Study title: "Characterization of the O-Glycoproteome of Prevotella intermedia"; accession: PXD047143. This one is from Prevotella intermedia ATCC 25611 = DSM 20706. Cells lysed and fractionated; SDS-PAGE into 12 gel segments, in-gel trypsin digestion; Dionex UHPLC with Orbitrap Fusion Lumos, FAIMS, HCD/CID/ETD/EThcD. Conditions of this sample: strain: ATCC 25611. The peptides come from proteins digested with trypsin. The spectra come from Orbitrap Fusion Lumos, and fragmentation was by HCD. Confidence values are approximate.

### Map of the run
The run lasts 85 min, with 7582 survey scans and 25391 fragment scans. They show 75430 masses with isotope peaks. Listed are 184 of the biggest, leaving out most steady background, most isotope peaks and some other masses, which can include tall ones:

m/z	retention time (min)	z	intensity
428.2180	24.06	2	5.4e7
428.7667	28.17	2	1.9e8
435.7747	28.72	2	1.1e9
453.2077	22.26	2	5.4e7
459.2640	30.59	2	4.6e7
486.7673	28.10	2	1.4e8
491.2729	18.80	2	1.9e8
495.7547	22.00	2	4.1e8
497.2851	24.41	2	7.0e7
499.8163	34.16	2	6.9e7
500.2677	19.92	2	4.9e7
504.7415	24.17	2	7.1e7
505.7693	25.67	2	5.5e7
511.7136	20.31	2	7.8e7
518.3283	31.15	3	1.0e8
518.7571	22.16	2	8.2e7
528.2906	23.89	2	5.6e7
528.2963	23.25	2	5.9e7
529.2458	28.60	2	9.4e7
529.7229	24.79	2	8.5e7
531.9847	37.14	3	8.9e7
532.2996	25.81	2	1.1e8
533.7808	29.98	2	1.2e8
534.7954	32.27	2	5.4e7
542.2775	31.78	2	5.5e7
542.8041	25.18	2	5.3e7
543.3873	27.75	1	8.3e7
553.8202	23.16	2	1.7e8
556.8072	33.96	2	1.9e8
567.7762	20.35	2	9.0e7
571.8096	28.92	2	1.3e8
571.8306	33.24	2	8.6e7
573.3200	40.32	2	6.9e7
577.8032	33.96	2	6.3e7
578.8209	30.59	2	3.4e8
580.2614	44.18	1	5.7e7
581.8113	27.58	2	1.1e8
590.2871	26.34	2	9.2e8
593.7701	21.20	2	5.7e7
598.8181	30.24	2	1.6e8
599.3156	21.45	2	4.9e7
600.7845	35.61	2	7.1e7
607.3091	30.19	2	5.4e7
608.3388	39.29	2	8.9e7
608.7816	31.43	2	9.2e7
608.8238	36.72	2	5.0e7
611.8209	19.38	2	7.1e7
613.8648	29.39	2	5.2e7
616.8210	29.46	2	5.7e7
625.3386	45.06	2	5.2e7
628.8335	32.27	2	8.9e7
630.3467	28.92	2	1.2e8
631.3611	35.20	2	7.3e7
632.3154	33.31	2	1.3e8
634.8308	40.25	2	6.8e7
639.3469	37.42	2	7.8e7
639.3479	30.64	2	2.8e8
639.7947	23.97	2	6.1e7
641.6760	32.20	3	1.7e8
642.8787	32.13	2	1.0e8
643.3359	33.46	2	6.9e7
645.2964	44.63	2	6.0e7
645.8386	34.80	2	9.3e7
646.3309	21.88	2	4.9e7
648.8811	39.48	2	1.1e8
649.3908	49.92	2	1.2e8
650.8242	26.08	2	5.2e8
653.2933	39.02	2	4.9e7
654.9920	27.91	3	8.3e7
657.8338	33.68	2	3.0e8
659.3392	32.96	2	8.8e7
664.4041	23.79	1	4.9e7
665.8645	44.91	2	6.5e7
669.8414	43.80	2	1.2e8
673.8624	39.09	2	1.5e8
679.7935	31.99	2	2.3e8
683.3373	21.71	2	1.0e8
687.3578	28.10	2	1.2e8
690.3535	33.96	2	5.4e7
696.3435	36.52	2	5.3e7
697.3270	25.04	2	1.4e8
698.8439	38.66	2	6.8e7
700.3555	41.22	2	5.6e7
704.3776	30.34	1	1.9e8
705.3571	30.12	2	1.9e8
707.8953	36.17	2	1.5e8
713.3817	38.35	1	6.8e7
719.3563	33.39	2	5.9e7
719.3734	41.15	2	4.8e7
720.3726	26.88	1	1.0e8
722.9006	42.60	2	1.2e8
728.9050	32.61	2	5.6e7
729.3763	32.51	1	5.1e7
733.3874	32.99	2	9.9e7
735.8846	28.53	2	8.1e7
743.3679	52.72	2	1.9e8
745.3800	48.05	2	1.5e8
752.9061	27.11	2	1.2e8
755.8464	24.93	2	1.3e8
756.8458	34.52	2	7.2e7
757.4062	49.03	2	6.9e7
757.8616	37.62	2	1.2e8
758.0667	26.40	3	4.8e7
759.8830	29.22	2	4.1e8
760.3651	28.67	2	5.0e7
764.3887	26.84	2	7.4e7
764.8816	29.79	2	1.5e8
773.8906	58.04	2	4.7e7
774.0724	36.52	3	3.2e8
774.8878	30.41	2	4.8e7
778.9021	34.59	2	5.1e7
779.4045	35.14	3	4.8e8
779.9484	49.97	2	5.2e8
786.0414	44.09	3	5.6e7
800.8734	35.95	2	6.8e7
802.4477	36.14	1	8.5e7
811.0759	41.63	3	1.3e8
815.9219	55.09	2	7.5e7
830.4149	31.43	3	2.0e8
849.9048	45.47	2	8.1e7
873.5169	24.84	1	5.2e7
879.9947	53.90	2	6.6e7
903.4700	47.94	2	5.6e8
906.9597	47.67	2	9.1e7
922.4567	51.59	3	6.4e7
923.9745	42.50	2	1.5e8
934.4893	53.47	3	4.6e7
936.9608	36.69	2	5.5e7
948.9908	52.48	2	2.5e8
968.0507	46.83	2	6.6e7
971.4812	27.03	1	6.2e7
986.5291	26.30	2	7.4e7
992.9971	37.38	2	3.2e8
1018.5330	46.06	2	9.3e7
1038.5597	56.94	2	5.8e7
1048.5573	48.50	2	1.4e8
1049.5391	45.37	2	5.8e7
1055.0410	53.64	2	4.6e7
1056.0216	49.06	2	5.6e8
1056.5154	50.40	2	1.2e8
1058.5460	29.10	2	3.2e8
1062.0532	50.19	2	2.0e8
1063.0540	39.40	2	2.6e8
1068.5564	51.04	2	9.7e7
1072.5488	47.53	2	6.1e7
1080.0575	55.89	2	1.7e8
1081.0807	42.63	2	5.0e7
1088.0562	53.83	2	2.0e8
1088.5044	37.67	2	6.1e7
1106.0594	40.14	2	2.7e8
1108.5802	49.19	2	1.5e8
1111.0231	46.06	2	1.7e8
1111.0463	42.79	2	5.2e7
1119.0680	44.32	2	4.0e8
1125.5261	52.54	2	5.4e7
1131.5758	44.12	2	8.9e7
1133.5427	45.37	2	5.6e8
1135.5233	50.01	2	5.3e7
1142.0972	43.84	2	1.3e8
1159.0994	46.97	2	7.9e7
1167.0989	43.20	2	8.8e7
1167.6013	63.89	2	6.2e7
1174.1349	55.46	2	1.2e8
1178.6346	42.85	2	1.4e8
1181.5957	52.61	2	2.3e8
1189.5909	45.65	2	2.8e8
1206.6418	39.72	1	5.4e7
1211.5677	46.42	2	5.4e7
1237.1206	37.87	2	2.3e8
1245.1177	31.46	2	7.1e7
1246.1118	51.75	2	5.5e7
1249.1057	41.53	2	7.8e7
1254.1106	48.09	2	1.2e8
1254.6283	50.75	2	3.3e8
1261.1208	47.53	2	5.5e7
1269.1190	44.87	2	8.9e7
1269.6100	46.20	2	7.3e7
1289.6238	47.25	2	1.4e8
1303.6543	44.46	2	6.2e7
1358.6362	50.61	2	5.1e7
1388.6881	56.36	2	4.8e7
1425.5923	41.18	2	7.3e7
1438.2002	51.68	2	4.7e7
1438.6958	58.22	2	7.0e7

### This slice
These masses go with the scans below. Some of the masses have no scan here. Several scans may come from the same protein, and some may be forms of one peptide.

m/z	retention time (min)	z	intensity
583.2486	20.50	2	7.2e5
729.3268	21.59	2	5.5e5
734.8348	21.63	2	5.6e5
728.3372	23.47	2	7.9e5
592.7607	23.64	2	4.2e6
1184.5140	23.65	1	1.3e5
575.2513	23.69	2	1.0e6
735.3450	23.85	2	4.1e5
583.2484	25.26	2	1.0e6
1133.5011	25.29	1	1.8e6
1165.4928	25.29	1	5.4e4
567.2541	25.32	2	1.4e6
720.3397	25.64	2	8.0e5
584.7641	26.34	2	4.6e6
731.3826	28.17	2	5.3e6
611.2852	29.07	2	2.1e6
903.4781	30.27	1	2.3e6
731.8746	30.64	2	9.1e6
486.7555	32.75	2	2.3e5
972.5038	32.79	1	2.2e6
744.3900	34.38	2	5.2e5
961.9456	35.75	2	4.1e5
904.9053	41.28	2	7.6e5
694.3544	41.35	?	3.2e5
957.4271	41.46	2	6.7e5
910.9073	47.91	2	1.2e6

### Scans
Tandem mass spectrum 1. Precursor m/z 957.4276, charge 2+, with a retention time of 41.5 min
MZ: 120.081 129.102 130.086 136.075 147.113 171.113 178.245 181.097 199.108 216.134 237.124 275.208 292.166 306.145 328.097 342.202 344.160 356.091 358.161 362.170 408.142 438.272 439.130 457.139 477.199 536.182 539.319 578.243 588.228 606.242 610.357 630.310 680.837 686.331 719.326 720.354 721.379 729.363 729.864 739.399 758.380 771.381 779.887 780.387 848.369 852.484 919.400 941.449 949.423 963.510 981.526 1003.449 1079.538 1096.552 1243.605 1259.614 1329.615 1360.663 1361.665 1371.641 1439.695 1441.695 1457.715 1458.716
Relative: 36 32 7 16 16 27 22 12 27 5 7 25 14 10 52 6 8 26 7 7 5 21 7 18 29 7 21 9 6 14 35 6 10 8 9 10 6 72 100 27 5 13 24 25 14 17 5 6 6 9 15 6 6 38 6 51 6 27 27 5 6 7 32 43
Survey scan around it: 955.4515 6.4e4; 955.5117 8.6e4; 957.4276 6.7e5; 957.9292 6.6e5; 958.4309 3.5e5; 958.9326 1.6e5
Annotated peaks: y1 at 147.113 | y2 at 275.208 | y3 at 438.272 | y4 at 539.319 | y5 at 610.357 | y6 at 739.399 | y7 at 852.484 | y8 at 981.526 | y9 at 1096.552 | y10 at 1259.614 | y10^2 at 630.310 | y11 at 1360.663 | y11^2 at 680.837 | y12 at 1457.715 | y12^2 at 729.363 | y13^2 at 779.887 | b3 at 356.091 | b4 at 457.139 | y1-H2O at 129.102 | y1-NH3 at 130.086 | y8-H2O at 963.510 | y12-H2O at 1439.695 | y12-H2O^2 at 720.354 | b4-H2O at 439.130 | b5-H2O at 536.182 | a3 at 328.097 | int TP-CO at 171.113 | int TP-H2O at 181.097 | int TP at 199.108 | int YK at 292.166 | int GFT at 306.145 | int PTY-H2O at 344.160 | int DEL at 358.161 | int PTY at 362.170 | int YDE at 408.142 | int PTYD at 477.199 | int PTYDE at 606.242 | int PTYDEL at 719.326 | imm F at 120.081 | imm Y at 136.075 | y12^2 13C at 729.864 | y13^2 13C at 780.387 | y11 13C at 1361.665 | y12 13C at 1458.716
Ranked matches:
  C(triox)GFTPTYDELEATYKK (85%)
  other (15%)

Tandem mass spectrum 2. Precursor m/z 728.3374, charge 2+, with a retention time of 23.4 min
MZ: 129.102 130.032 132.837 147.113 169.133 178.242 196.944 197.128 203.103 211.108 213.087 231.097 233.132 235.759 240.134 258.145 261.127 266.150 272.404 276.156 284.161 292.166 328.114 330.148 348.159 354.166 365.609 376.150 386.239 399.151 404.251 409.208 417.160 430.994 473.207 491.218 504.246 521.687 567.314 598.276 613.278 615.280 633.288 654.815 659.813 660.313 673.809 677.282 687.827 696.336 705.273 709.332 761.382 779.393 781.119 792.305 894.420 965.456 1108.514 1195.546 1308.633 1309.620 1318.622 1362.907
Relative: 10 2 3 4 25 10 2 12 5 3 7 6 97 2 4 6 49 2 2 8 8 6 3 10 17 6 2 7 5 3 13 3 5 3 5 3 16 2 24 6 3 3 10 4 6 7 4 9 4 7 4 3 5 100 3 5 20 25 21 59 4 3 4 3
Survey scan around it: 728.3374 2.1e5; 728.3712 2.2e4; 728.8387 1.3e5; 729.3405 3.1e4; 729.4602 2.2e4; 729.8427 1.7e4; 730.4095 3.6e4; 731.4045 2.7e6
Annotated peaks: y1 at 147.113 | y2 at 276.156 | y3 at 404.251 | y4 at 567.314 | y6 at 779.393 | y7 at 894.420 | y8 at 965.456 | y9 at 1108.514 | y10 at 1195.546 | y10^2 at 598.276 | y11 at 1308.633 | y11^2 at 654.815 | b2 at 261.127 | b3 at 348.159 | b4 at 491.218 | b6 at 677.282 | y1-H2O at 129.102 | y2-H2O at 258.145 | y3-H2O at 386.239 | y6-H2O at 761.382 | b2-CH4SO at 197.128 | b3-CH4SO at 284.161 | b3-H2O at 330.148 | b4-H2O at 473.207 | a2 at 233.132 | precursor-CH4SO^2 at 696.336 | int SE(me)-CO at 203.103 | int DP at 213.087 | int SE(me) at 231.097 | int YK at 292.166 | int DPD at 328.114 | int PDY at 376.150 | int ADPD at 399.151 | int SE(me)AD at 417.160 | int PDYK at 504.246 | int PDYKE at 633.288
Ranked matches:
  M(ox)LSE(me)ADPDYKEK (90%)

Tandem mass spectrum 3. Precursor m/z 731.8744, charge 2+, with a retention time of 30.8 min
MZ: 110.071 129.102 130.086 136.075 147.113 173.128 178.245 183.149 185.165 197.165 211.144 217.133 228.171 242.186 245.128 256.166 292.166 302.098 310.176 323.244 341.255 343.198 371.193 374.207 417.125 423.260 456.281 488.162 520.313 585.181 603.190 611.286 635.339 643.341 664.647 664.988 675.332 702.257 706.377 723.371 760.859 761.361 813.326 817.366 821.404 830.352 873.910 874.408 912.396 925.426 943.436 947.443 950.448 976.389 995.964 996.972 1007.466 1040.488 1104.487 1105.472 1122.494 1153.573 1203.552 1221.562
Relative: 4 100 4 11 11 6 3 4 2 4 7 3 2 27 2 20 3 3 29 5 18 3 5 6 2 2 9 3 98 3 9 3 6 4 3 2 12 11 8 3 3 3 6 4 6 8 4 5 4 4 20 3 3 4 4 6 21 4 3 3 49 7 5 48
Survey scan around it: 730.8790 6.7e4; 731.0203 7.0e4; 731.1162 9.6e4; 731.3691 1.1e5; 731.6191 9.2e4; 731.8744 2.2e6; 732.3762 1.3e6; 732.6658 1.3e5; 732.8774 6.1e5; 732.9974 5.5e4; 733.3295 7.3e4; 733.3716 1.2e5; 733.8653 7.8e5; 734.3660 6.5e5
Annotated peaks: y1 at 147.113 | y2 at 310.176 | y3 at 423.260 | y4 at 520.313 | y5 at 635.339 | y6 at 706.377 | y7 at 821.404 | y8 at 950.448 | y9 at 1007.466 | y10 at 1122.494 | y11 at 1221.562 | y11^2 at 611.286 | y12^2 at 675.332 | b2 at 242.186 | b3 at 341.255 | b4 at 456.281 | b9 at 943.436 | b10 at 1040.488 | b11 at 1153.573 | y1-H2O at 129.102 | y1-NH3 at 130.086 | y2-H2O at 292.166 | y10-H2O at 1104.487 | y10-NH3 at 1105.472 | y11-H2O at 1203.552 | b3-H2O at 323.244 | b9-H2O at 925.426 | int PL-CO at 183.149 | int PL at 211.144 | int KV at 228.171 | int N(deam)GE at 302.098 | int KVN(deam) at 343.198 | int PLY at 374.207 | int N(deam)GED at 417.125 | imm Y at 136.075
Ranked matches:
  IKVN(deam)GEDADPLYK (99%)

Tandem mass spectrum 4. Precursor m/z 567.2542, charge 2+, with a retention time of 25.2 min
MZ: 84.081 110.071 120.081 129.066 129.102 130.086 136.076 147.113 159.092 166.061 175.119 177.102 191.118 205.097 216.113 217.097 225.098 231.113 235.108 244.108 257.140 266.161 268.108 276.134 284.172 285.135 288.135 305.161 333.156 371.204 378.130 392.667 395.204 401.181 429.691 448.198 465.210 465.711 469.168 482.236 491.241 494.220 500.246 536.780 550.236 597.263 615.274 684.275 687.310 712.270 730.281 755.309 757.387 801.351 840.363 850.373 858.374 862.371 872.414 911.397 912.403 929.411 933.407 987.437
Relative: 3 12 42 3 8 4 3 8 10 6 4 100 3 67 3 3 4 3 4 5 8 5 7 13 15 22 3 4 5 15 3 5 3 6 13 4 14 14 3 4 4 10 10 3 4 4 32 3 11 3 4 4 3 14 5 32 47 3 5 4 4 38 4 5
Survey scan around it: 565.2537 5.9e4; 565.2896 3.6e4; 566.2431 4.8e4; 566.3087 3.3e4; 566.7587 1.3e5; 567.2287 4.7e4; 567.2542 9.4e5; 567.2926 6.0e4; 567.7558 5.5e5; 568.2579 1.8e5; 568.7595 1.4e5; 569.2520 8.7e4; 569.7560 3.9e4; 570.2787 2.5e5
Annotated peaks: y1 at 147.113 | y2 at 284.172 | y3 at 371.204 | y4 at 500.246 | y5 at 615.274 | y6 at 801.351 | y6^2 at 401.181 | y7 at 858.374 | y7^2 at 429.691 | y8 at 929.411 | y8^2 at 465.210 | b2 at 205.097 | b3 at 276.134 | b4 at 333.156 | y1-H2O at 129.102 | y1-NH3 at 130.086 | y2-H2O at 266.161 | y4-H2O at 482.236 | y5-H2O at 597.263 | y6-NH3^2 at 392.667 | y7-H2O at 840.363 | y8-H2O at 911.397 | a2 at 177.102 | a4 at 305.161 | int AG at 129.066 | int GW-CO at 216.113 | int SH at 225.098 | int GW at 244.108 | int DESH at 469.168 | imm K-NH3 at 84.081 | imm H at 110.071 | imm F at 120.081 | imm W at 159.092 | y8^2 13C at 465.711 | y8-H2O 13C at 912.403
Ranked matches:
  GFAGWDESHK (99%)
Further peaks fit a co-eluting peptide: FHYYEGYR, 2+, precursor 567.75. Ions: y1 at 175.119 | b2 at 285.135 | y3 at 395.204 | b3 at 448.198 | y5 at 687.310 | y6 at 850.373 | y7 at 987.437

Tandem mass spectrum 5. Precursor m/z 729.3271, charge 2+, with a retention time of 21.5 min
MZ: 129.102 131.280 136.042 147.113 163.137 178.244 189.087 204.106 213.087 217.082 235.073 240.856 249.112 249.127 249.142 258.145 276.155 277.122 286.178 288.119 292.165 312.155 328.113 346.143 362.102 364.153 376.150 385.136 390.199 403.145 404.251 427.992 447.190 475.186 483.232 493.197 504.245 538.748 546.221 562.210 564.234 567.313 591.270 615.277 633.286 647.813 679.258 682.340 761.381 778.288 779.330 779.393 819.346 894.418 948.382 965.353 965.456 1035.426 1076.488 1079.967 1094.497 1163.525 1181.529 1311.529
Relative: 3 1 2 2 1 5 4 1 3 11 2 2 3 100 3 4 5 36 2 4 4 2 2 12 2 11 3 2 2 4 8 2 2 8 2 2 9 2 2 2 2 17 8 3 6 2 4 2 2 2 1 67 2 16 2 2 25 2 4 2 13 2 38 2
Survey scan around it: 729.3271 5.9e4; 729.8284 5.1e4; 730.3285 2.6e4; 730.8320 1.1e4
Relative to scan 2, the neutral mass is about 1.98 Da heavier. Shared peaks include scan 2's y1, y2, y3, y4, y6, y7 and y8. Moved by the same mass: scan 2's b4 to 493.197, b6 to 679.258.
Annotated peaks: y1 at 147.113 | y2 at 276.155 | y3 at 404.251 | y4 at 567.313 | y5 at 682.340 | y6 at 779.393 | y6^2 at 390.199 | y7 at 894.418 | y8 at 965.456 | y8^2 at 483.232 | y9 at 1094.497 | y10 at 1181.529 | y10^2 at 591.270 | y11^2 at 647.813 | b2 at 277.122 | b3 at 364.153 | b4 at 493.197 | b5 at 564.234 | b6 at 679.258 | b11 at 1311.529 | y1-H2O at 129.102 | y2-H2O at 258.145 | y6-H2O at 761.381 | y9-H2O at 1076.488 | y9-H2O^2 at 538.748 | y10-H2O at 1163.525 | b3-H2O at 346.143 | b4-H2O at 475.186 | b5-H2O at 546.221 | a1 at 136.042 | a2 at 249.127 | int SE-CO at 189.087 | int DP at 213.087 | int SE at 217.082 | int SEA at 288.119 | int YK at 292.165 | int DPD at 328.113 | int PDY at 376.150 | int SEAD at 403.145 | int PDYK at 504.245 | int PDYKE at 633.286
Ranked matches:
  M(diox)LSEADPDYKEK (90%)

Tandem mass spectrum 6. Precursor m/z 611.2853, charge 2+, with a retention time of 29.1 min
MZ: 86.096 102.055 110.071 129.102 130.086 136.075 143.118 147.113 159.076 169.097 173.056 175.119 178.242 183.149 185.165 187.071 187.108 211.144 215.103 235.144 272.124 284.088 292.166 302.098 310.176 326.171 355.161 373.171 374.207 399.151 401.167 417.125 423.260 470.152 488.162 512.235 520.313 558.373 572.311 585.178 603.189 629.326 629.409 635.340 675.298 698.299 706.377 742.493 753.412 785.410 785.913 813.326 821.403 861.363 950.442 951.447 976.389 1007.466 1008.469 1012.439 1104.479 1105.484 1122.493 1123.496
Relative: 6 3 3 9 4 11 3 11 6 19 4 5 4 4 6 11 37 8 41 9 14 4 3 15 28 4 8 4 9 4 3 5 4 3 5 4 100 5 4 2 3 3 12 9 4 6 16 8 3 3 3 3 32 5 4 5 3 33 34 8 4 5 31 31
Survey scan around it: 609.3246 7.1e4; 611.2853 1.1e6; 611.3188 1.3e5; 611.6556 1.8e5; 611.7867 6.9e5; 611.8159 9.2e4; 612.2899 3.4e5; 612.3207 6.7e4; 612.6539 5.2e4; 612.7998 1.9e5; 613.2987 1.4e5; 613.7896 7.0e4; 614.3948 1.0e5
Compared with scan 3, the neutral mass is about 241.18 Da lighter. The peaks in common include scan 3's y3, y4, y5, y6, y7, y8, y9 and y10. Shifted by that mass: that scan's b4 to 215.103 (b2 here).
Annotated peaks: y1 at 147.113 | y2 at 310.176 | y3 at 423.260 | y4 at 520.313 | y5 at 635.340 | y6 at 706.377 | y7 at 821.403 | y8 at 950.442 | y9 at 1007.466 | y10 at 1122.493 | b2 at 215.103 | b3 at 272.124 | b4 at 401.167 | y1-H2O at 129.102 | y1-NH3 at 130.086 | y2-H2O at 292.166 | y10-H2O at 1104.479 | a2 at 187.108 | a4 at 373.171 | int GE-CO at 159.076 | int N(deam)G at 173.056 | int PL-CO at 183.149 | int GE at 187.071 | int PL at 211.144 | int N(deam)GE-H2O at 284.088 | int N(deam)GE at 302.098 | int DPL at 326.171 | int PLY at 374.207 | int DADP at 399.151 | int N(deam)GED at 417.125 | imm L/I at 86.096 | imm E at 102.055 | imm Y at 136.075 | y8 13C at 951.447 | y9 13C at 1008.469 | y10-H2O 13C at 1105.484 | y10 13C at 1123.496
Ranked matches:
  VN(deam)GEDADPLYK (99%)

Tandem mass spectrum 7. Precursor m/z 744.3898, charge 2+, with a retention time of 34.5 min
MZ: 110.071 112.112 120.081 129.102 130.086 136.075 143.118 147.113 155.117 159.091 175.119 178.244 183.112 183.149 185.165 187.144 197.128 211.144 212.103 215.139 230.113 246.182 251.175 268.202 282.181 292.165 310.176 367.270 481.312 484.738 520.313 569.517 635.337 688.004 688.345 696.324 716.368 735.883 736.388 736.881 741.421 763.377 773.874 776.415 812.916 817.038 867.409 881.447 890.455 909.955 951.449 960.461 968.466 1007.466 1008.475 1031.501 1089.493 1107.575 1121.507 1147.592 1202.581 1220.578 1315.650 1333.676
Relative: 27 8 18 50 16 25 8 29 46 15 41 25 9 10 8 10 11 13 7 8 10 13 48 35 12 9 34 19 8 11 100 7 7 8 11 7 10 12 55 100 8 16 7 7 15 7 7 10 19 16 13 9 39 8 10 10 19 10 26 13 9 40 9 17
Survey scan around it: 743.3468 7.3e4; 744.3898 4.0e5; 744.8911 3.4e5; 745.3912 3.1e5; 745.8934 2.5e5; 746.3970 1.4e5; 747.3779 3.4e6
Against scan 3, this peptide measures about 25.03 Da heavier. Recurring here: that scan's y1, y2, y4, y5 and y9. Shifted by that mass: that scan's b4 to 481.312, b9 to 968.466.
Annotated peaks: y1 at 147.113 | y2 at 310.176 | y4 at 520.313 | y5 at 635.337 | y9 at 1007.466 | y10 at 1121.507 | y11 at 1220.578 | b2 at 268.202 | b3 at 367.270 | b4 at 481.312 | b9 at 968.466 | b9^2 at 484.738 | y1-H2O at 129.102 | y1-NH3 at 130.086 | y2-H2O at 292.165 | b2-NH3 at 251.175 | b9-NH3 at 951.449 | a1 at 112.112 | precursor-NH3^2 at 735.883 | imm Y at 136.075 | y9 13C at 1008.475
Ranked matches:
  (+26)-IKVNGEDADPLYK (85%)
  other (15%)

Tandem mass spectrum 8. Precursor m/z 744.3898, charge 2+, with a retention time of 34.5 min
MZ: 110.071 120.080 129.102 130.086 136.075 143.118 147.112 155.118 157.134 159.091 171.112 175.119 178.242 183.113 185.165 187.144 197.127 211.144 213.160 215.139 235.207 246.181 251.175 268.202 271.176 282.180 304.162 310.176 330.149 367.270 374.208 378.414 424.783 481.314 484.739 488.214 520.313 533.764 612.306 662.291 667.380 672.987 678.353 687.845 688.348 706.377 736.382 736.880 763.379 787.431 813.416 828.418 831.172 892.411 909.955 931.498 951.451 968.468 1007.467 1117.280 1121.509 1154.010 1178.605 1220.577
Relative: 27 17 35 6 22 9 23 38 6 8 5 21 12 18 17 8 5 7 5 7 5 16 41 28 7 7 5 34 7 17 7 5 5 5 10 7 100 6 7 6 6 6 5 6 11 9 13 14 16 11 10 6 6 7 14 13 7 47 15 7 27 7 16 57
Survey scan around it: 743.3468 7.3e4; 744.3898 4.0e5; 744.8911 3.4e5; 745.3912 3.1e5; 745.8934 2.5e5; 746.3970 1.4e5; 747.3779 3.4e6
The same precursor as scan 7 and at about the same time. The peaks in common include that scan's b9, b9^2, y1, y2, y4, y9, y10 and y11.
Annotated peaks: y1 at 147.112 | y2 at 310.176 | y4 at 520.313 | y6 at 706.377 | y9 at 1007.467 | y10 at 1121.509 | y11 at 1220.577 | b2 at 268.202 | b3 at 367.270 | b4 at 481.314 | b6 at 667.380 | b9 at 968.468 | b9^2 at 484.739 | b11 at 1178.605 | y1-H2O at 129.102 | y1-NH3 at 130.086 | b2-NH3 at 251.175 | int PL at 211.144 | int PLY at 374.208 | imm Y at 136.075
Ranked matches:
  (+26)-IKVNGEDADPLYK (85%)
  other (15%)

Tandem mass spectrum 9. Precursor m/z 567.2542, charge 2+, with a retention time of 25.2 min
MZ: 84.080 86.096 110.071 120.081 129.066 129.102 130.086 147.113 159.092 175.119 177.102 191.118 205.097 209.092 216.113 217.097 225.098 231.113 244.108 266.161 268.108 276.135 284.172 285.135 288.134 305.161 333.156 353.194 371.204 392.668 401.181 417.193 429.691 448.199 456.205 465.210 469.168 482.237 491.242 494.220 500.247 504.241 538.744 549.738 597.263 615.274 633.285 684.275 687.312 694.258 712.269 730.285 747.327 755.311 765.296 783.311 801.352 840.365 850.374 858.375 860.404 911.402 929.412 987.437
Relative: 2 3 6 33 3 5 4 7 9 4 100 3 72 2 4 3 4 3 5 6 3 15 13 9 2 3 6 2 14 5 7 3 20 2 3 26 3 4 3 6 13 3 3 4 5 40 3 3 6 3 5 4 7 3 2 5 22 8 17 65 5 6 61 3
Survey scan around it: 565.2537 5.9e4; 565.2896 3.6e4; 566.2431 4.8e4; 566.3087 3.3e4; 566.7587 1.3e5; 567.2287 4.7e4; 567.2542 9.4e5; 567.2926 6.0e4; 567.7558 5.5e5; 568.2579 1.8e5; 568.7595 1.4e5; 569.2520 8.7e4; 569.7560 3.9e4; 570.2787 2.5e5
Same precursor as scan 4 and at about the same time. Recurring here: scan 4's y4, y5, y6, y6^2, y7, y7^2, y8 and y8^2.
Annotated peaks: y1 at 147.113 | y2 at 284.172 | y3 at 371.204 | y4 at 500.247 | y5 at 615.274 | y6 at 801.352 | y6^2 at 401.181 | y7 at 858.375 | y7^2 at 429.691 | y8 at 929.412 | y8^2 at 465.210 | y9^2 at 538.744 | b2 at 205.097 | b3 at 276.135 | b4 at 333.156 | y1-H2O at 129.102 | y1-NH3 at 130.086 | y2-H2O at 266.161 | y3-H2O at 353.194 | y4-H2O at 482.237 | y5-H2O at 597.263 | y6-NH3^2 at 392.668 | y7-H2O at 840.365 | y8-H2O at 911.402 | y8-H2O^2 at 456.205 | a2 at 177.102 | a4 at 305.161 | int AG at 129.066 | int GW-CO at 216.113 | int SH at 225.098 | int GW at 244.108 | int DESH at 469.168 | imm K-NH3 at 84.080 | imm H at 110.071 | imm F at 120.081 | imm W at 159.092
Ranked matches:
  GFAGWDESHK (99%)
Further peaks fit a co-eluting peptide: FHYYEGYR, 2+, precursor 567.75. Ions: y1 at 175.119 | b2 at 285.135 | b3 at 448.199 | y5 at 687.312 | y6 at 850.374 | y7 at 987.437

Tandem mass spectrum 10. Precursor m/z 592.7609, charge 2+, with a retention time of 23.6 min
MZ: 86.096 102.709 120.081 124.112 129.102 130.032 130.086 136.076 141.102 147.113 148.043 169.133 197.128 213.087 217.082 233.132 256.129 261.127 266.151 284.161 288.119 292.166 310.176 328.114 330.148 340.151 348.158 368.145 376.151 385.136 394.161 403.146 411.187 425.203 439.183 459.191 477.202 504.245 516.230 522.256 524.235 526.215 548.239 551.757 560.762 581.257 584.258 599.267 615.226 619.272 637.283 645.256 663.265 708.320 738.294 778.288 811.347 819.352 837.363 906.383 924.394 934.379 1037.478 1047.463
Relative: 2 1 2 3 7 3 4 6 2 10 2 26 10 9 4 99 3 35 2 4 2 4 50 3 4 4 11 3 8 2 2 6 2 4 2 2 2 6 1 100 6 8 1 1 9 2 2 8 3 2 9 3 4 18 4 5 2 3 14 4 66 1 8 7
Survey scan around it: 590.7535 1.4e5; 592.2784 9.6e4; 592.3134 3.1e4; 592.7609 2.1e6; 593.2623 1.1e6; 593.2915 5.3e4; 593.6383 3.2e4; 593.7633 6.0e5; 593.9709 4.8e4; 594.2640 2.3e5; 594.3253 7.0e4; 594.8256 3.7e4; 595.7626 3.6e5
Against scan 2, this peptide measures about 271.15 Da lighter. Recurring here: that scan's b2, b3 and y1. Moved by the same mass: scan 2's y9 to 837.363 (y7 here), y10 to 924.394 (y8 here), y11 to 1037.478 (y9 here).
Annotated peaks: y1 at 147.113 | y2 at 310.176 | y3 at 425.203 | y4 at 522.256 | y5 at 637.283 | y6 at 708.320 | y7 at 837.363 | y8 at 924.394 | y9 at 1037.478 | b2 at 261.127 | b3 at 348.158 | b4 at 477.202 | b5 at 548.239 | b6 at 663.265 | y1-H2O at 129.102 | y1-NH3 at 130.086 | y2-H2O at 292.166 | y4-H2O at 504.245 | y5-H2O at 619.272 | y7-H2O at 819.352 | y8-H2O at 906.383 | b2-CH4SO at 197.128 | b3-CH4SO at 284.161 | b3-H2O at 330.148 | b4-H2O at 459.191 | b6-CH4SO at 599.267 | b6-H2O at 645.256 | b8-CH4SO at 811.347 | a2 at 233.132 | precursor-CH4SO^2 at 560.762 | int DP at 213.087 | int SE at 217.082 | int SEA at 288.119 | int DPD at 328.114 | int PDY at 376.151 | int SEAD at 403.146 | imm L/I at 86.096 | imm Y at 136.076
Ranked matches:
  M(ox)LSEADPDYK (99%)

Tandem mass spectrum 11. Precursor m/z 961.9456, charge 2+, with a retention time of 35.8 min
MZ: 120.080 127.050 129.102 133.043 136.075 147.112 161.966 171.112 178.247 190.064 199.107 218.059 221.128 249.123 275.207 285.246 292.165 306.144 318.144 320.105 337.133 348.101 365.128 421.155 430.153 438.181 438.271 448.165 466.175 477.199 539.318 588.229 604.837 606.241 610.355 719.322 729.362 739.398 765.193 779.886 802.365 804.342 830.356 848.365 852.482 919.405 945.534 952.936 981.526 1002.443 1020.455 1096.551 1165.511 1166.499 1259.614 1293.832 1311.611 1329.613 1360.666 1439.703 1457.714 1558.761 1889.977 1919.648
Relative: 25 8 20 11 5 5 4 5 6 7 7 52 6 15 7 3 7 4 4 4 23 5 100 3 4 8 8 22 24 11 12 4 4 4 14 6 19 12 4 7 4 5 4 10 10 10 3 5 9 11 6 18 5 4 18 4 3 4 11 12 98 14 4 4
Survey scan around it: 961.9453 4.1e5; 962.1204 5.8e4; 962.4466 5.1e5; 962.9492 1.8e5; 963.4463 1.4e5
Relative to scan 1, the neutral mass is about 9.04 Da heavier. Recurring here: scan 1's y7, y8, y9, y10, y11, y12, y12^2 and y13^2. Moved by the same mass: scan 1's b3 to 365.128, b4 to 466.175.
Annotated peaks: y1 at 147.112 | y2 at 275.207 | y3 at 438.271 | y4 at 539.318 | y5 at 610.355 | y6 at 739.398 | y7 at 852.482 | y8 at 981.526 | y9 at 1096.551 | y10 at 1259.614 | y11 at 1360.666 | y12 at 1457.714 | y12^2 at 729.362 | y13 at 1558.761 | y13^2 at 779.886 | b2 at 218.059 | b3 at 365.128 | b4 at 466.175 | y1-H2O at 129.102 | y12-H2O at 1439.703 | b4-H2O at 448.165 | a1 at 133.043 | a2 at 190.064 | a3 at 337.133 | a4 at 438.181 | precursor-H2O^2 at 952.936 | int TP-CO at 171.112 | int TP at 199.107 | int FT-CO at 221.128 | int FT at 249.123 | int YK at 292.165 | int GFT at 306.144 | int PTYD at 477.199 | int PTYDE at 606.241 | int PTYDEL at 719.322 | imm F at 120.080 | imm Y at 136.075
Ranked matches:
  C(cam)GFTPTYDELEATYKK (99%)

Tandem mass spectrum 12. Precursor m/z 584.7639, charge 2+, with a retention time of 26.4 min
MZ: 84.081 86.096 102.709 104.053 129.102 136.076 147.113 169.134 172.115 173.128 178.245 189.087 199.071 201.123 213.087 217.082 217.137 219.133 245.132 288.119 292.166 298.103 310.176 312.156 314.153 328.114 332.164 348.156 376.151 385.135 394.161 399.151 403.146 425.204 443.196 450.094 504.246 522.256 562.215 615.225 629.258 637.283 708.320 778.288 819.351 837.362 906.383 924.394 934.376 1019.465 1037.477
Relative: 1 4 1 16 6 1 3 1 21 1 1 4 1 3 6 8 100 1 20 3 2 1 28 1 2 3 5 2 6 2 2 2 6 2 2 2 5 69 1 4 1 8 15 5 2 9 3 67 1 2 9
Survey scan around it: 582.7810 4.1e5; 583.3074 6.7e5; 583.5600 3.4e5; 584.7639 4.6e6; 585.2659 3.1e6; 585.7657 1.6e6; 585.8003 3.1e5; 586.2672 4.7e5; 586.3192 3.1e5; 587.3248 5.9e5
Relative to scan 10, the neutral mass is about 15.99 Da lighter. The peaks in common include that scan's y2, y3, y4, y5, y6, y7, y8 and y9. Moved by the same mass: scan 10's b2 to 245.132, b3 to 332.164.
Annotated peaks: y1 at 147.113 | y2 at 310.176 | y3 at 425.204 | y4 at 522.256 | y5 at 637.283 | y6 at 708.320 | y7 at 837.362 | y8 at 924.394 | y9 at 1037.477 | b2 at 245.132 | b3 at 332.164 | y1-H2O at 129.102 | y2-H2O at 292.166 | y4-H2O at 504.246 | y7-H2O at 819.351 | y8-H2O at 906.383 | y9-H2O at 1019.465 | b3-H2O at 314.153 | b4-H2O at 443.196 | b6-H2O at 629.258 | a2 at 217.137 | int LS-CO at 173.128 | int SE-CO at 189.087 | int SE-H2O at 199.071 | int LS at 201.123 | int DP at 213.087 | int SE at 217.082 | int SEA at 288.119 | int DPD at 328.114 | int PDY at 376.151 | int ADPD at 399.151 | int SEAD at 403.146 | imm K-NH3 at 84.081 | imm L/I at 86.096 | imm M at 104.053 | imm Y at 136.076
Ranked matches:
  MLSEADPDYK (99%)

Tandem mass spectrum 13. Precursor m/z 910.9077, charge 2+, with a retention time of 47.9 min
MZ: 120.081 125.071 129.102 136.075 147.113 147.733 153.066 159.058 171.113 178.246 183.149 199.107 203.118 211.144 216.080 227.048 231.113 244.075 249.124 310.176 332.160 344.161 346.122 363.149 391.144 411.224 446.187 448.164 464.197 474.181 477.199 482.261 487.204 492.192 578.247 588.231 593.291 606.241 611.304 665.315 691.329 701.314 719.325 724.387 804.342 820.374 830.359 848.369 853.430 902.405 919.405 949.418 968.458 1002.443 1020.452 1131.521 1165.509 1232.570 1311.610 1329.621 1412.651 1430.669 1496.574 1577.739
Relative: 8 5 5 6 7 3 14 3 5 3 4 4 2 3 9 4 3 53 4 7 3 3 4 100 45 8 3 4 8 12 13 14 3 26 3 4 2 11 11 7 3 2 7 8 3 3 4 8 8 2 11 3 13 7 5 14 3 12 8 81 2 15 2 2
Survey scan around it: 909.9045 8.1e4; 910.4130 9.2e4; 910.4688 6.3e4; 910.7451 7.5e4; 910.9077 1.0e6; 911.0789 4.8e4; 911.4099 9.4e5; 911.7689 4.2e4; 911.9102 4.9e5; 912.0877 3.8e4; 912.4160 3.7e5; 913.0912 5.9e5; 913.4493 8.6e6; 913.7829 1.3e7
Annotated peaks: y1 at 147.113 | y2 at 310.176 | y3 at 411.224 | y4 at 482.261 | y5 at 611.304 | y6 at 724.387 | y7 at 853.430 | y8 at 968.458 | y9 at 1131.521 | y10 at 1232.570 | y11 at 1329.621 | y11^2 at 665.315 | y12 at 1430.669 | y13 at 1577.739 | b2 at 244.075 | b3 at 391.144 | b4 at 492.192 | y1-H2O at 129.102 | y5-H2O at 593.291 | y11-H2O at 1311.610 | y12-H2O at 1412.651 | b4-H2O at 474.181 | a1 at 159.058 | a2 at 216.080 | a3 at 363.149 | a4 at 464.197 | int TP-CO at 171.113 | int TP at 199.107 | int FT-H2O at 231.113 | int FT at 249.124 | int PTYD at 477.199 | int DELE at 487.204 | int PTYDE at 606.241 | int PTYDEL at 719.325 | imm F at 120.081 | imm Y at 136.075
Ranked matches:
  (+26)-C(cam)GFTPTYDELEATYK (90%)

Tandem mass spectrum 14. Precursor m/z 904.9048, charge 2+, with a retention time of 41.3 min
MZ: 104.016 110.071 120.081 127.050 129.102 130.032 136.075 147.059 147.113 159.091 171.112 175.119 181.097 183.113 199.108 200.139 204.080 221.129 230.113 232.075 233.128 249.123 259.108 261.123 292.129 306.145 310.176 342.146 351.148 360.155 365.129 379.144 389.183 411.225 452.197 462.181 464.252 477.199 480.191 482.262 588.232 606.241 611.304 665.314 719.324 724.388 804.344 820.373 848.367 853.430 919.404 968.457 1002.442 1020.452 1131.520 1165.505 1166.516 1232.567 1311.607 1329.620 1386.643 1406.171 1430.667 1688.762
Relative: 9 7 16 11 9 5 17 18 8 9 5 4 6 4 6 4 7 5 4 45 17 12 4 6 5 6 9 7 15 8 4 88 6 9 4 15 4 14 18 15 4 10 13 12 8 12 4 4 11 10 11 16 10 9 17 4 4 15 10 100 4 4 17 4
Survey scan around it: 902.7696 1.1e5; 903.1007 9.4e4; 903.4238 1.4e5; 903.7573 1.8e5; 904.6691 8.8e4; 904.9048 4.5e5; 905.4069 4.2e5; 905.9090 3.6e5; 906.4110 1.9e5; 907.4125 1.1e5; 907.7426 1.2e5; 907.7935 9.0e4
Compared with scan 13, this peptide measures about 12.01 Da lighter. The peaks in common include that scan's y6, y7, y8, y9, y10, y11, y11^2 and y12. Moved by the same mass: scan 13's b2 to 232.075, b3 to 379.144, b4 to 480.191.
Annotated peaks: y1 at 147.113 | y2 at 310.176 | y3 at 411.225 | y4 at 482.262 | y5 at 611.304 | y6 at 724.388 | y7 at 853.430 | y8 at 968.457 | y9 at 1131.520 | y10 at 1232.567 | y11 at 1329.620 | y11^2 at 665.314 | y12 at 1430.667 | b2 at 232.075 | b3 at 379.144 | b4 at 480.191 | y1-H2O at 129.102 | y4-H2O at 464.252 | y11-H2O at 1311.607 | b4-H2O at 462.181 | a1 at 147.059 | a2 at 204.080 | a3 at 351.148 | a4 at 452.197 | int TP-CO at 171.112 | int TP-H2O at 181.097 | int TP at 199.108 | int FT-CO at 221.129 | int FT at 249.123 | int GFT at 306.145 | int PTYD at 477.199 | int PTYDE at 606.241 | int PTYDEL at 719.324 | imm F at 120.081 | imm Y at 136.075
Ranked matches:
  C(pam)GFTPTYDELEATYK (70%)
  other (30%)

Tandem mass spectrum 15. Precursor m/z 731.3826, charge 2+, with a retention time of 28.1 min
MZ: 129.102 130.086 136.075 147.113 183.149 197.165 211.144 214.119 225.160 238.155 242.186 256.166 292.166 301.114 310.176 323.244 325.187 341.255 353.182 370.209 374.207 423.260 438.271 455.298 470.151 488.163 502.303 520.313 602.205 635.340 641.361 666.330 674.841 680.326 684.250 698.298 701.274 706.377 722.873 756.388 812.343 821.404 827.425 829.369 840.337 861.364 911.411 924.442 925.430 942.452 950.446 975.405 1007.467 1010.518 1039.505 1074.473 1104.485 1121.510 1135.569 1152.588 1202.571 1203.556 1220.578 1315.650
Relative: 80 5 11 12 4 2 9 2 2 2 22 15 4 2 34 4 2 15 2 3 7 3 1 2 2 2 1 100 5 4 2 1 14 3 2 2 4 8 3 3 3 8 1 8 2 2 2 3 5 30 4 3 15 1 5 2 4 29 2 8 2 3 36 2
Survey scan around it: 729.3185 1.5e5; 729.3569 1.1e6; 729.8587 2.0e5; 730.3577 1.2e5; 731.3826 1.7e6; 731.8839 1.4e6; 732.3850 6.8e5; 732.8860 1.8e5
Against scan 3, this peptide measures about 0.98 Da lighter. Recurring here: scan 3's y2, y3, y4, y5, y6, y7, y8 and y9. Shifted by that mass: that scan's b4 to 455.298, b9 to 942.452, b10 to 1039.505, b11 to 1152.588, y10 to 1121.510.
Annotated peaks: y1 at 147.113 | y2 at 310.176 | y3 at 423.260 | y4 at 520.313 | y5 at 635.340 | y6 at 706.377 | y7 at 821.404 | y8 at 950.446 | y9 at 1007.467 | y10 at 1121.510 | y11 at 1220.578 | y12^2 at 674.841 | b2 at 242.186 | b3 at 341.255 | b4 at 455.298 | b6 at 641.361 | b7 at 756.388 | b8 at 827.425 | b9 at 942.452 | b10 at 1039.505 | b11 at 1152.588 | b12 at 1315.650 | y1-H2O at 129.102 | y1-NH3 at 130.086 | y2-H2O at 292.166 | y4-H2O at 502.303 | y10-NH3 at 1104.485 | y11-H2O at 1202.571 | y11-NH3 at 1203.556 | y12-NH3^2 at 666.330 | b2-NH3 at 225.160 | b3-H2O at 323.244 | b4-NH3 at 438.271 | b9-H2O at 924.442 | b9-NH3 at 925.430 | b11-NH3 at 1135.569 | precursor-NH3^2 at 722.873 | int PL-CO at 183.149 | int PL at 211.144 | int VN at 214.119 | int NGE at 301.114 | int PLY at 374.207 | imm Y at 136.075
Ranked matches:
  IKVNGEDADPLYK (99%)

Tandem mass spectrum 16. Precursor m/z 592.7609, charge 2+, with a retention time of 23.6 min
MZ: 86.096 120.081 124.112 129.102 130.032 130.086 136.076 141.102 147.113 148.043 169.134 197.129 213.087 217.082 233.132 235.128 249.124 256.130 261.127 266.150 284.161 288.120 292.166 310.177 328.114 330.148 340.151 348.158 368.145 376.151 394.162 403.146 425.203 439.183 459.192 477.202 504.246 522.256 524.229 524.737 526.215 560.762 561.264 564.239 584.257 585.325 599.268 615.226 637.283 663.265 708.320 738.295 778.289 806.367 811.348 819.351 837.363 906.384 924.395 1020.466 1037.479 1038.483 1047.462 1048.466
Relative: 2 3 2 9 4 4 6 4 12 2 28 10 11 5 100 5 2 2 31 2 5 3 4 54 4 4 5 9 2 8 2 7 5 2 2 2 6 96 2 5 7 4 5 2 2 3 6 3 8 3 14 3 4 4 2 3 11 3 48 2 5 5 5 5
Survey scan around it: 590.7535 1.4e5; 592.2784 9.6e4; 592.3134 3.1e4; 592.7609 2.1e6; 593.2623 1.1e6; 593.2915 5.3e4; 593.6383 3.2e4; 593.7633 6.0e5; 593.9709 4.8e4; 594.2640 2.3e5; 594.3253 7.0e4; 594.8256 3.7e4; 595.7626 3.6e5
The same precursor as scan 10 and at about the same time. The peaks in common include scan 10's y2, y3, y4, y5, y6, y7, y8 and y9.
Annotated peaks: y1 at 147.113 | y2 at 310.177 | y3 at 425.203 | y4 at 522.256 | y5 at 637.283 | y6 at 708.320 | y7 at 837.363 | y8 at 924.395 | y9 at 1037.479 | b2 at 261.127 | b3 at 348.158 | b4 at 477.202 | b6 at 663.265 | y1-H2O at 129.102 | y1-NH3 at 130.086 | y2-H2O at 292.166 | y4-H2O at 504.246 | y7-H2O at 819.351 | y8-H2O at 906.384 | b2-CH4SO at 197.129 | b3-CH4SO at 284.161 | b3-H2O at 330.148 | b4-H2O at 459.192 | b6-CH4SO at 599.268 | b8-CH4SO at 811.348 | a2 at 233.132 | precursor-CH4SO^2 at 560.762 | int DP at 213.087 | int SE at 217.082 | int SEA at 288.120 | int DPD at 328.114 | int PDY at 376.151 | int SEAD at 403.146 | imm L/I at 86.096 | imm Y at 136.076 | precursor-CH4SO^2 13C at 561.264 | y9 13C at 1038.483
Ranked matches:
  M(ox)LSEADPDYK (99%)

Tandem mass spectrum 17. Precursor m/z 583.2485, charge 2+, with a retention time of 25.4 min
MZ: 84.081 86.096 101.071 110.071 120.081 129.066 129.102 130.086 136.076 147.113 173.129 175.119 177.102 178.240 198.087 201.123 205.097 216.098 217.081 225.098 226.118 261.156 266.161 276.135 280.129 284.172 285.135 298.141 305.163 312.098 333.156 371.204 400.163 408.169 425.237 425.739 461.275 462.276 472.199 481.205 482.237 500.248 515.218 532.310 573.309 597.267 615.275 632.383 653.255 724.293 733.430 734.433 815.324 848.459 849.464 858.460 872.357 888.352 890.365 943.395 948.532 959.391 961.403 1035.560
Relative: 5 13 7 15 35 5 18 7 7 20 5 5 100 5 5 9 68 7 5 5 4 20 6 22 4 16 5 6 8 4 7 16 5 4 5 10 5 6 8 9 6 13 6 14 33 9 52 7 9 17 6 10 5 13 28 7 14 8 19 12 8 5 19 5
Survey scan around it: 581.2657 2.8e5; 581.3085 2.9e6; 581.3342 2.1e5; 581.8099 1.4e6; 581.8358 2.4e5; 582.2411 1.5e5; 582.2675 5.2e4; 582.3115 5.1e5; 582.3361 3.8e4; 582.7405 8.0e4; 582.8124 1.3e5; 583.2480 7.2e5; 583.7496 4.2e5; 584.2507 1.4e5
Compared with scan 4, this peptide measures about 31.99 Da heavier. Recurring here: scan 4's b2, b3, b4, y1, y2, y3, y4 and y5. Moved by the same mass, divided by the ion's charge: that scan's y7 to 890.365, y8 to 961.403, y8^2 to 481.205.
Annotated peaks: y1 at 147.113 | y2 at 284.172 | y3 at 371.204 | y4 at 500.248 | y5 at 615.275 | y7 at 890.365 | y8 at 961.403 | y8^2 at 481.205 | b2 at 205.097 | b3 at 276.135 | b4 at 333.156 | y1-H2O at 129.102 | y1-NH3 at 130.086 | y2-H2O at 266.161 | y4-H2O at 482.237 | y5-H2O at 597.267 | y6-H2O^2 at 408.169 | y7-H2O at 872.357 | y8-H2O at 943.395 | y8-H2O^2 at 472.199 | a2 at 177.102 | a4 at 305.163 | int AG-CO at 101.071 | int AG at 129.066 | int ES at 217.081 | int SH at 225.098 | imm K-NH3 at 84.081 | imm H at 110.071 | imm F at 120.081
Ranked matches:
  GFAGW(diox)DESHK (90%)

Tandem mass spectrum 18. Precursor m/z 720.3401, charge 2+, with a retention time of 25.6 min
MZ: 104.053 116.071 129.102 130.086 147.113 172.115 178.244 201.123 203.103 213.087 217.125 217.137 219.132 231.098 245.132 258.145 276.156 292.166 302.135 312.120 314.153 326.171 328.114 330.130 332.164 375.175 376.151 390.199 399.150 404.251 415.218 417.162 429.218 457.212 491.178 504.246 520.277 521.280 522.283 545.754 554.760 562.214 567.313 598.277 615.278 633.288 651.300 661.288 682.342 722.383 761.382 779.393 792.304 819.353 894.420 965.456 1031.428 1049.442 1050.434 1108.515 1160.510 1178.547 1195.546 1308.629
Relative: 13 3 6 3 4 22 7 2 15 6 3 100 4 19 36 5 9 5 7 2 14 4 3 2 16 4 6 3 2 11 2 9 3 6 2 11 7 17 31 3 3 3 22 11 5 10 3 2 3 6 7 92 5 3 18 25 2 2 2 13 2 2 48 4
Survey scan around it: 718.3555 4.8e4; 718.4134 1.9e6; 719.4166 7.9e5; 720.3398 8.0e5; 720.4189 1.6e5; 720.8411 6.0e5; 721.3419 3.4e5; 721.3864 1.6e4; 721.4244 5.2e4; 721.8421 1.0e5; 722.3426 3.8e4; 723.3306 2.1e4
Compared with scan 2, this peptide measures about 15.99 Da lighter. Shared peaks include that scan's y4, y6, y7, y8, y9, y10, y10^2 and y11. Shifted by that mass: scan 2's b2 to 245.132, b3 to 332.164, b6 to 661.288.
Annotated peaks: y1 at 147.113 | y2 at 276.156 | y3 at 404.251 | y4 at 567.313 | y5 at 682.342 | y6 at 779.393 | y6^2 at 390.199 | y7 at 894.420 | y8 at 965.456 | y9 at 1108.515 | y9^2 at 554.760 | y10 at 1195.546 | y10^2 at 598.277 | y11 at 1308.629 | b2 at 245.132 | b3 at 332.164 | b6 at 661.288 | y1-H2O at 129.102 | y1-NH3 at 130.086 | y2-H2O at 258.145 | y6-H2O at 761.382 | y9-H2O^2 at 545.754 | b3-H2O at 314.153 | b4-H2O at 457.212 | a2 at 217.137 | a6 at 633.288 | int LS at 201.123 | int SE(me)-CO at 203.103 | int DP at 213.087 | int SE(me) at 231.098 | int YK at 292.166 | int SE(me)A at 302.135 | int E(me)AD-H2O at 312.120 | int DPD at 328.114 | int E(me)AD at 330.130 | int PDY at 376.151 | int ADPD at 399.150 | int LSE(me)A at 415.218 | int SE(me)AD at 417.162 | int DPDY at 491.178 | int PDYK at 504.246 | imm M at 104.053
Ranked matches:
  MLSE(me)ADPDYKEK (90%)

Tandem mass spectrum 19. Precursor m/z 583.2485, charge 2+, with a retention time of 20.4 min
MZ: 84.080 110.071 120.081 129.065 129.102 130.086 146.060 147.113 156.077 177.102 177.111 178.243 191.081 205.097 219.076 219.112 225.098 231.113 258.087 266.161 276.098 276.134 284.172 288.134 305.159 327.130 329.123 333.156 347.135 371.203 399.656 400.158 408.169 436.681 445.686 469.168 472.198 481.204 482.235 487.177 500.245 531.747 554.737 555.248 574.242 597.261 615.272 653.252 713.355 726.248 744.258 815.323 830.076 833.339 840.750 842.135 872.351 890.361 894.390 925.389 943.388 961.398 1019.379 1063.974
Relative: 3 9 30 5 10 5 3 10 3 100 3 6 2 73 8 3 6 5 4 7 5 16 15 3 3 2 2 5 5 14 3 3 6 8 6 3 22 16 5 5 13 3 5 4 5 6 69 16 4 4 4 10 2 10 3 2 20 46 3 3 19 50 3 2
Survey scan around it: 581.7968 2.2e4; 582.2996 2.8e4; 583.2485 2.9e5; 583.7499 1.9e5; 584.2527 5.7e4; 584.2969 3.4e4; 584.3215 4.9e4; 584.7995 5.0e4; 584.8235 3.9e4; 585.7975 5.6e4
Same precursor as scan 17, but 5 min earlier. The peaks in common include that scan's y1, y2, y3, y4, y5, y7, y8 and y8^2.
Annotated peaks: y1 at 147.113 | y2 at 284.172 | y3 at 371.203 | y4 at 500.245 | y5 at 615.272 | y6 at 833.339 | y7 at 890.361 | y7^2 at 445.686 | y8 at 961.398 | y8^2 at 481.204 | y9^2 at 554.737 | b2 at 205.097 | b3 at 276.134 | b4 at 333.156 | b9 at 1019.379 | y1-H2O at 129.102 | y1-NH3 at 130.086 | y2-H2O at 266.161 | y4-H2O at 482.235 | y5-H2O at 597.261 | y6-H2O at 815.323 | y6-H2O^2 at 408.169 | y7-H2O at 872.351 | y7-H2O^2 at 436.681 | y8-H2O at 943.388 | y8-H2O^2 at 472.198 | a2 at 177.102 | a4 at 305.159 | precursor-H2O^2 at 574.242 | int AG at 129.065 | int FA at 219.112 | int SH at 225.098 | int GW(diox) at 276.098 | int AGW(diox) at 347.135 | int DESH at 469.168 | imm K-NH3 at 84.080 | imm H at 110.071 | imm F at 120.081
Ranked matches:
  GFAGW(diox)DESHK (90%)

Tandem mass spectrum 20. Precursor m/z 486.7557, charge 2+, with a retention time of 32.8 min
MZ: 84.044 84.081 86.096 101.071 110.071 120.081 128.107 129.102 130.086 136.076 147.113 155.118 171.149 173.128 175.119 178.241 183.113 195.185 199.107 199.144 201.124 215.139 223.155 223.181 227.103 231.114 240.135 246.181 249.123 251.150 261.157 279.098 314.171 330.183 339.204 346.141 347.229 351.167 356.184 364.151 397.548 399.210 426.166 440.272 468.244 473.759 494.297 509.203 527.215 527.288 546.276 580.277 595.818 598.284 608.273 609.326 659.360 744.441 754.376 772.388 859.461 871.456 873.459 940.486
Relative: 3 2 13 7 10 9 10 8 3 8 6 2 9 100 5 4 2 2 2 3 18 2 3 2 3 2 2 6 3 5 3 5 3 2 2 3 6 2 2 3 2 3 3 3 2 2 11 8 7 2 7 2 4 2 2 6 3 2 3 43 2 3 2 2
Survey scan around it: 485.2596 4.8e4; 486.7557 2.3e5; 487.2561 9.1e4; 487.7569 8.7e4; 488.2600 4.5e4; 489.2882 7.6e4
Annotated peaks: y1 at 147.113 | y2 at 246.181 | y3 at 347.229 | y4 at 494.297 | y5 at 609.326 | y6 at 772.388 | y7 at 871.456 | b2 at 201.124 | y1-H2O at 129.102 | y1-NH3 at 130.086 | y6-H2O at 754.376 | b2-H2O at 183.113 | b5-H2O at 608.273 | a2 at 173.128 | int FT-H2O at 231.114 | int FT at 249.123 | int YD at 279.098 | int DFT-H2O at 346.141 | int DFT at 364.151 | int YDF at 426.166 | int YDFT at 527.215 | imm K-NH3 at 84.081 | imm F at 120.081 | imm Y at 136.076
Ranked matches:
  TVYDFTVK (99%)

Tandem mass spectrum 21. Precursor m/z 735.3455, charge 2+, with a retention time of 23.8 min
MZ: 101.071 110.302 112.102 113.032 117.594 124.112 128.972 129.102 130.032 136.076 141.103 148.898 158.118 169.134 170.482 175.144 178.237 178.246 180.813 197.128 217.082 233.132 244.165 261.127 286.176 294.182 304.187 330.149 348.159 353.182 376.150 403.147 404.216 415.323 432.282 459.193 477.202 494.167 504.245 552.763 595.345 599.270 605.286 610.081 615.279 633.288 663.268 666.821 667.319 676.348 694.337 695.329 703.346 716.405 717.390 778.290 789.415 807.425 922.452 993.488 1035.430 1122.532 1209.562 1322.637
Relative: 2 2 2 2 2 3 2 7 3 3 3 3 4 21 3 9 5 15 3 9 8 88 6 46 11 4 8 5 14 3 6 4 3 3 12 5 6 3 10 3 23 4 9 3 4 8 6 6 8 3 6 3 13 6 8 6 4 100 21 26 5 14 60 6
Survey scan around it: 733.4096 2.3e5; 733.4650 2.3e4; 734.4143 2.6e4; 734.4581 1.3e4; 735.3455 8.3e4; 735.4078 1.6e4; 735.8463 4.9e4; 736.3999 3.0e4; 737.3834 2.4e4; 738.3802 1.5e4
Compared with scan 2, this peptide measures about 14.02 Da heavier. Recurring here: scan 2's b2 and b3. Moved by the same mass, divided by the ion's charge: that scan's y9 to 1122.532, y10 to 1209.562, y10^2 to 605.286, y11 to 1322.637.
Annotated peaks: y2 at 304.187 | y3 at 432.282 | y4 at 595.345 | y6 at 807.425 | y6^2 at 404.216 | y7 at 922.452 | y8 at 993.488 | y9 at 1122.532 | y10 at 1209.562 | y10^2 at 605.286 | y11 at 1322.637 | b2 at 261.127 | b3 at 348.159 | b4 at 477.202 | b6 at 663.268 | y2-H2O at 286.176 | y6-H2O at 789.415 | y9-H2O^2 at 552.763 | b2-CH4SO at 197.128 | b3-H2O at 330.149 | b4-H2O at 459.193 | b6-CH4SO at 599.270 | a2 at 233.132 | precursor-CH4SO^2 at 703.346 | int SE at 217.082 | int PDY at 376.150 | int SEAD at 403.147 | int PDYK at 504.245 | imm Y at 136.076
Ranked matches:
  M(ox)LSEADPDYKE(me)K(me) (75%)
  M(ox)LSEADPDYK(me)E(me)K (15%)

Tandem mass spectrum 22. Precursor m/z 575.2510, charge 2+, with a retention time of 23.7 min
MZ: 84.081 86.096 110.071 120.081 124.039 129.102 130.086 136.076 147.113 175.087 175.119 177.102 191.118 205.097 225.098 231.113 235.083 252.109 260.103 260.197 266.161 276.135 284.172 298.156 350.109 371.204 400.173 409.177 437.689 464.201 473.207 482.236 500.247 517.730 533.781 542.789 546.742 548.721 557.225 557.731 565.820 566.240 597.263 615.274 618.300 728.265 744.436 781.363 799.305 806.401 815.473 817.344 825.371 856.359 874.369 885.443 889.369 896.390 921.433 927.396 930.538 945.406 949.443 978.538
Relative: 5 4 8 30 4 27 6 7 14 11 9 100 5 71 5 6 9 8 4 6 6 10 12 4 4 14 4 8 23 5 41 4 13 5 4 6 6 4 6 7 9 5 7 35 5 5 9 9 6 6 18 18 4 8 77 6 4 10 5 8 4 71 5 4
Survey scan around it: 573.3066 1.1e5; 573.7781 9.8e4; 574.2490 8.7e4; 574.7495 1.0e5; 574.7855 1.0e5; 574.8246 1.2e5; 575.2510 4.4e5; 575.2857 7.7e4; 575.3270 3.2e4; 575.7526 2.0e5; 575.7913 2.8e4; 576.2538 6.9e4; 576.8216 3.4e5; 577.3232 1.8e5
Against scan 4, this peptide measures about 15.99 Da heavier. Shared peaks include scan 4's b2, b3, y1, y2, y3, y4 and y5. Shifted by that mass, divided by the ion's charge: scan 4's y6 to 817.344, y6^2 to 409.177, y7 to 874.369, y7^2 to 437.689, y8 to 945.406.
Annotated peaks: y1 at 147.113 | y2 at 284.172 | y3 at 371.204 | y4 at 500.247 | y5 at 615.274 | y6 at 817.344 | y6^2 at 409.177 | y7 at 874.369 | y7^2 at 437.689 | y8 at 945.406 | y8^2 at 473.207 | y9^2 at 546.742 | b2 at 205.097 | b3 at 276.135 | y1-H2O at 129.102 | y1-NH3 at 130.086 | y2-H2O at 266.161 | y4-H2O at 482.236 | y5-H2O at 597.263 | y6-H2O^2 at 400.173 | y7-H2O at 856.359 | y8-H2O at 927.396 | y8-H2O^2 at 464.201 | a2 at 177.102 | int SH at 225.098 | int GW(ox) at 260.103 | imm K-NH3 at 84.081 | imm H at 110.071 | imm F at 120.081
Ranked matches:
  GFAGW(ox)DESHK (90%)

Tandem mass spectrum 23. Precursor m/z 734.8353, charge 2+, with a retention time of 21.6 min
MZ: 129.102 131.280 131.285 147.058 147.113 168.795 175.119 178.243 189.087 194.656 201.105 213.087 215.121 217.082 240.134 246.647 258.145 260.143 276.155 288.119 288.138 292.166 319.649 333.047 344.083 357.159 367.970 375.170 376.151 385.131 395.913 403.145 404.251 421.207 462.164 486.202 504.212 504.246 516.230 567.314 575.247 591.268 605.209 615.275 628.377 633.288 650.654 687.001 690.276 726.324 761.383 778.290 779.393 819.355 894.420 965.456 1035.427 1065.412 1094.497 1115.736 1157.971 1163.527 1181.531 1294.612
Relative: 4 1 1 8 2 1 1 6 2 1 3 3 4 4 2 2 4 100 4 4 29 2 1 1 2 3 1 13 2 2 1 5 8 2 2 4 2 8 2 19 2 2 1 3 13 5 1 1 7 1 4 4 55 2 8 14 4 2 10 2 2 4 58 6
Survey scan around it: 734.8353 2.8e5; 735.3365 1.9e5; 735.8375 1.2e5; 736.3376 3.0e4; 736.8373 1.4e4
Compared with scan 5, this peptide measures about 11.02 Da heavier. The peaks in common include that scan's y3, y4, y6, y7, y8, y9, y10 and y10^2. Moved by the same mass: scan 5's b2 to 288.138, b3 to 375.170, b4 to 504.212, b5 to 575.247, b6 to 690.276.
Annotated peaks: y1 at 147.113 | y2 at 276.155 | y3 at 404.251 | y4 at 567.314 | y6 at 779.393 | y7 at 894.420 | y8 at 965.456 | y9 at 1094.497 | y10 at 1181.531 | y10^2 at 591.268 | y11 at 1294.612 | b2 at 288.138 | b3 at 375.170 | b4 at 504.212 | b5 at 575.247 | b6 at 690.276 | b9 at 1065.412 | y1-H2O at 129.102 | y2-H2O at 258.145 | y6-H2O at 761.383 | y10-H2O at 1163.527 | b3-H2O at 357.159 | b4-H2O at 486.202 | a1 at 147.058 | a2 at 260.143 | precursor-NH3^2 at 726.324 | int SE-CO at 189.087 | int DP at 213.087 | int SE at 217.082 | int SEA at 288.119 | int YK at 292.166 | int PDY at 376.151 | int SEAD at 403.145 | int YKE at 421.207 | int PDYK at 504.246 | int PDYKE at 633.288
Ranked matches:
  (carb)-MLSEADPDYKEK (80%)
  other (20%)

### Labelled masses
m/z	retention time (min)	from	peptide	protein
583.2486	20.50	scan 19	GFAGW(diox)DESHK	Glutathione peroxidase (A0A1P8JKS7)
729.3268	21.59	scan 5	M(diox)LSEADPDYKEK	Glutathione peroxidase (A0A1P8JKS7)
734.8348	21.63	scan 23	(carb)-MLSEADPDYKEK (uncertain)	Glutathione peroxidase (A0A1P8JKS7), if the peptide is right
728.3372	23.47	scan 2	M(ox)LSE(me)ADPDYKEK	Glutathione peroxidase (A0A1P8JKS7)
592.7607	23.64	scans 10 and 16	M(ox)LSEADPDYK	Glutathione peroxidase (A0A1P8JKS7)
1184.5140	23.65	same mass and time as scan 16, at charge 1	M(ox)LSEADPDYK	Glutathione peroxidase (A0A1P8JKS7)
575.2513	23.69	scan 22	GFAGW(ox)DESHK	Glutathione peroxidase (A0A1P8JKS7)
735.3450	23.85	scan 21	M(ox)LSEADPDYKE(me)K(me) (site uncertain)	Glutathione peroxidase (A0A1P8JKS7)
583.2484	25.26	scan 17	GFAGW(diox)DESHK	Glutathione peroxidase (A0A1P8JKS7)
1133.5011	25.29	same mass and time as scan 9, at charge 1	GFAGWDESHK	Glutathione peroxidase (A0A1P8JKS7)
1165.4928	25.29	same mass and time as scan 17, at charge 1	GFAGW(diox)DESHK	Glutathione peroxidase (A0A1P8JKS7)
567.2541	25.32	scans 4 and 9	GFAGWDESHK	Glutathione peroxidase (A0A1P8JKS7)
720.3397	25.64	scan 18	MLSE(me)ADPDYKEK	Glutathione peroxidase (A0A1P8JKS7)
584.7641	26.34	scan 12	MLSEADPDYK	Glutathione peroxidase (A0A1P8JKS7)
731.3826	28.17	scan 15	IKVNGEDADPLYK	Glutathione peroxidase (A0A1P8JKS7)
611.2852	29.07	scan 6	VN(deam)GEDADPLYK	Glutathione peroxidase (A0A1P8JKS7)
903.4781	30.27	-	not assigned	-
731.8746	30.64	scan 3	IKVN(deam)GEDADPLYK	Glutathione peroxidase (A0A1P8JKS7)
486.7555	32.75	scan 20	TVYDFTVK	Glutathione peroxidase (A0A1P8JKS7)
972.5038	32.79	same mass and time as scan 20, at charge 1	TVYDFTVK	Glutathione peroxidase (A0A1P8JKS7)
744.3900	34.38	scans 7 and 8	(+26)-IKVNGEDADPLYK	Glutathione peroxidase (A0A1P8JKS7)
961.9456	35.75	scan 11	C(cam)GFTPTYDELEATYKK	Glutathione peroxidase (A0A1P8JKS7)
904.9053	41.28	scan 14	C(pam)GFTPTYDELEATYK (uncertain)	Glutathione peroxidase (A0A1P8JKS7), if the peptide is right
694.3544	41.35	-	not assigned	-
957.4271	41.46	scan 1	C(triox)GFTPTYDELEATYKK	Glutathione peroxidase (A0A1P8JKS7)
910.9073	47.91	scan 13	(+26)-C(cam)GFTPTYDELEATYK	Glutathione peroxidase (A0A1P8JKS7)

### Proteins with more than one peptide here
- Scans 1, 2, 3, 4, 5, 6, 7, 8, 9, 10, 11, 12, 13, 15, 16, 17, 18, 19, 20, 21 and 22: 8 peptides of Glutathione peroxidase (CTI18_08585, A0A1P8JKS7). These scans cover residues 3-10, 36-51, 96-108, 115-124 and 132-143 of its 184 residues. Scans 14 and 23 may belong here too.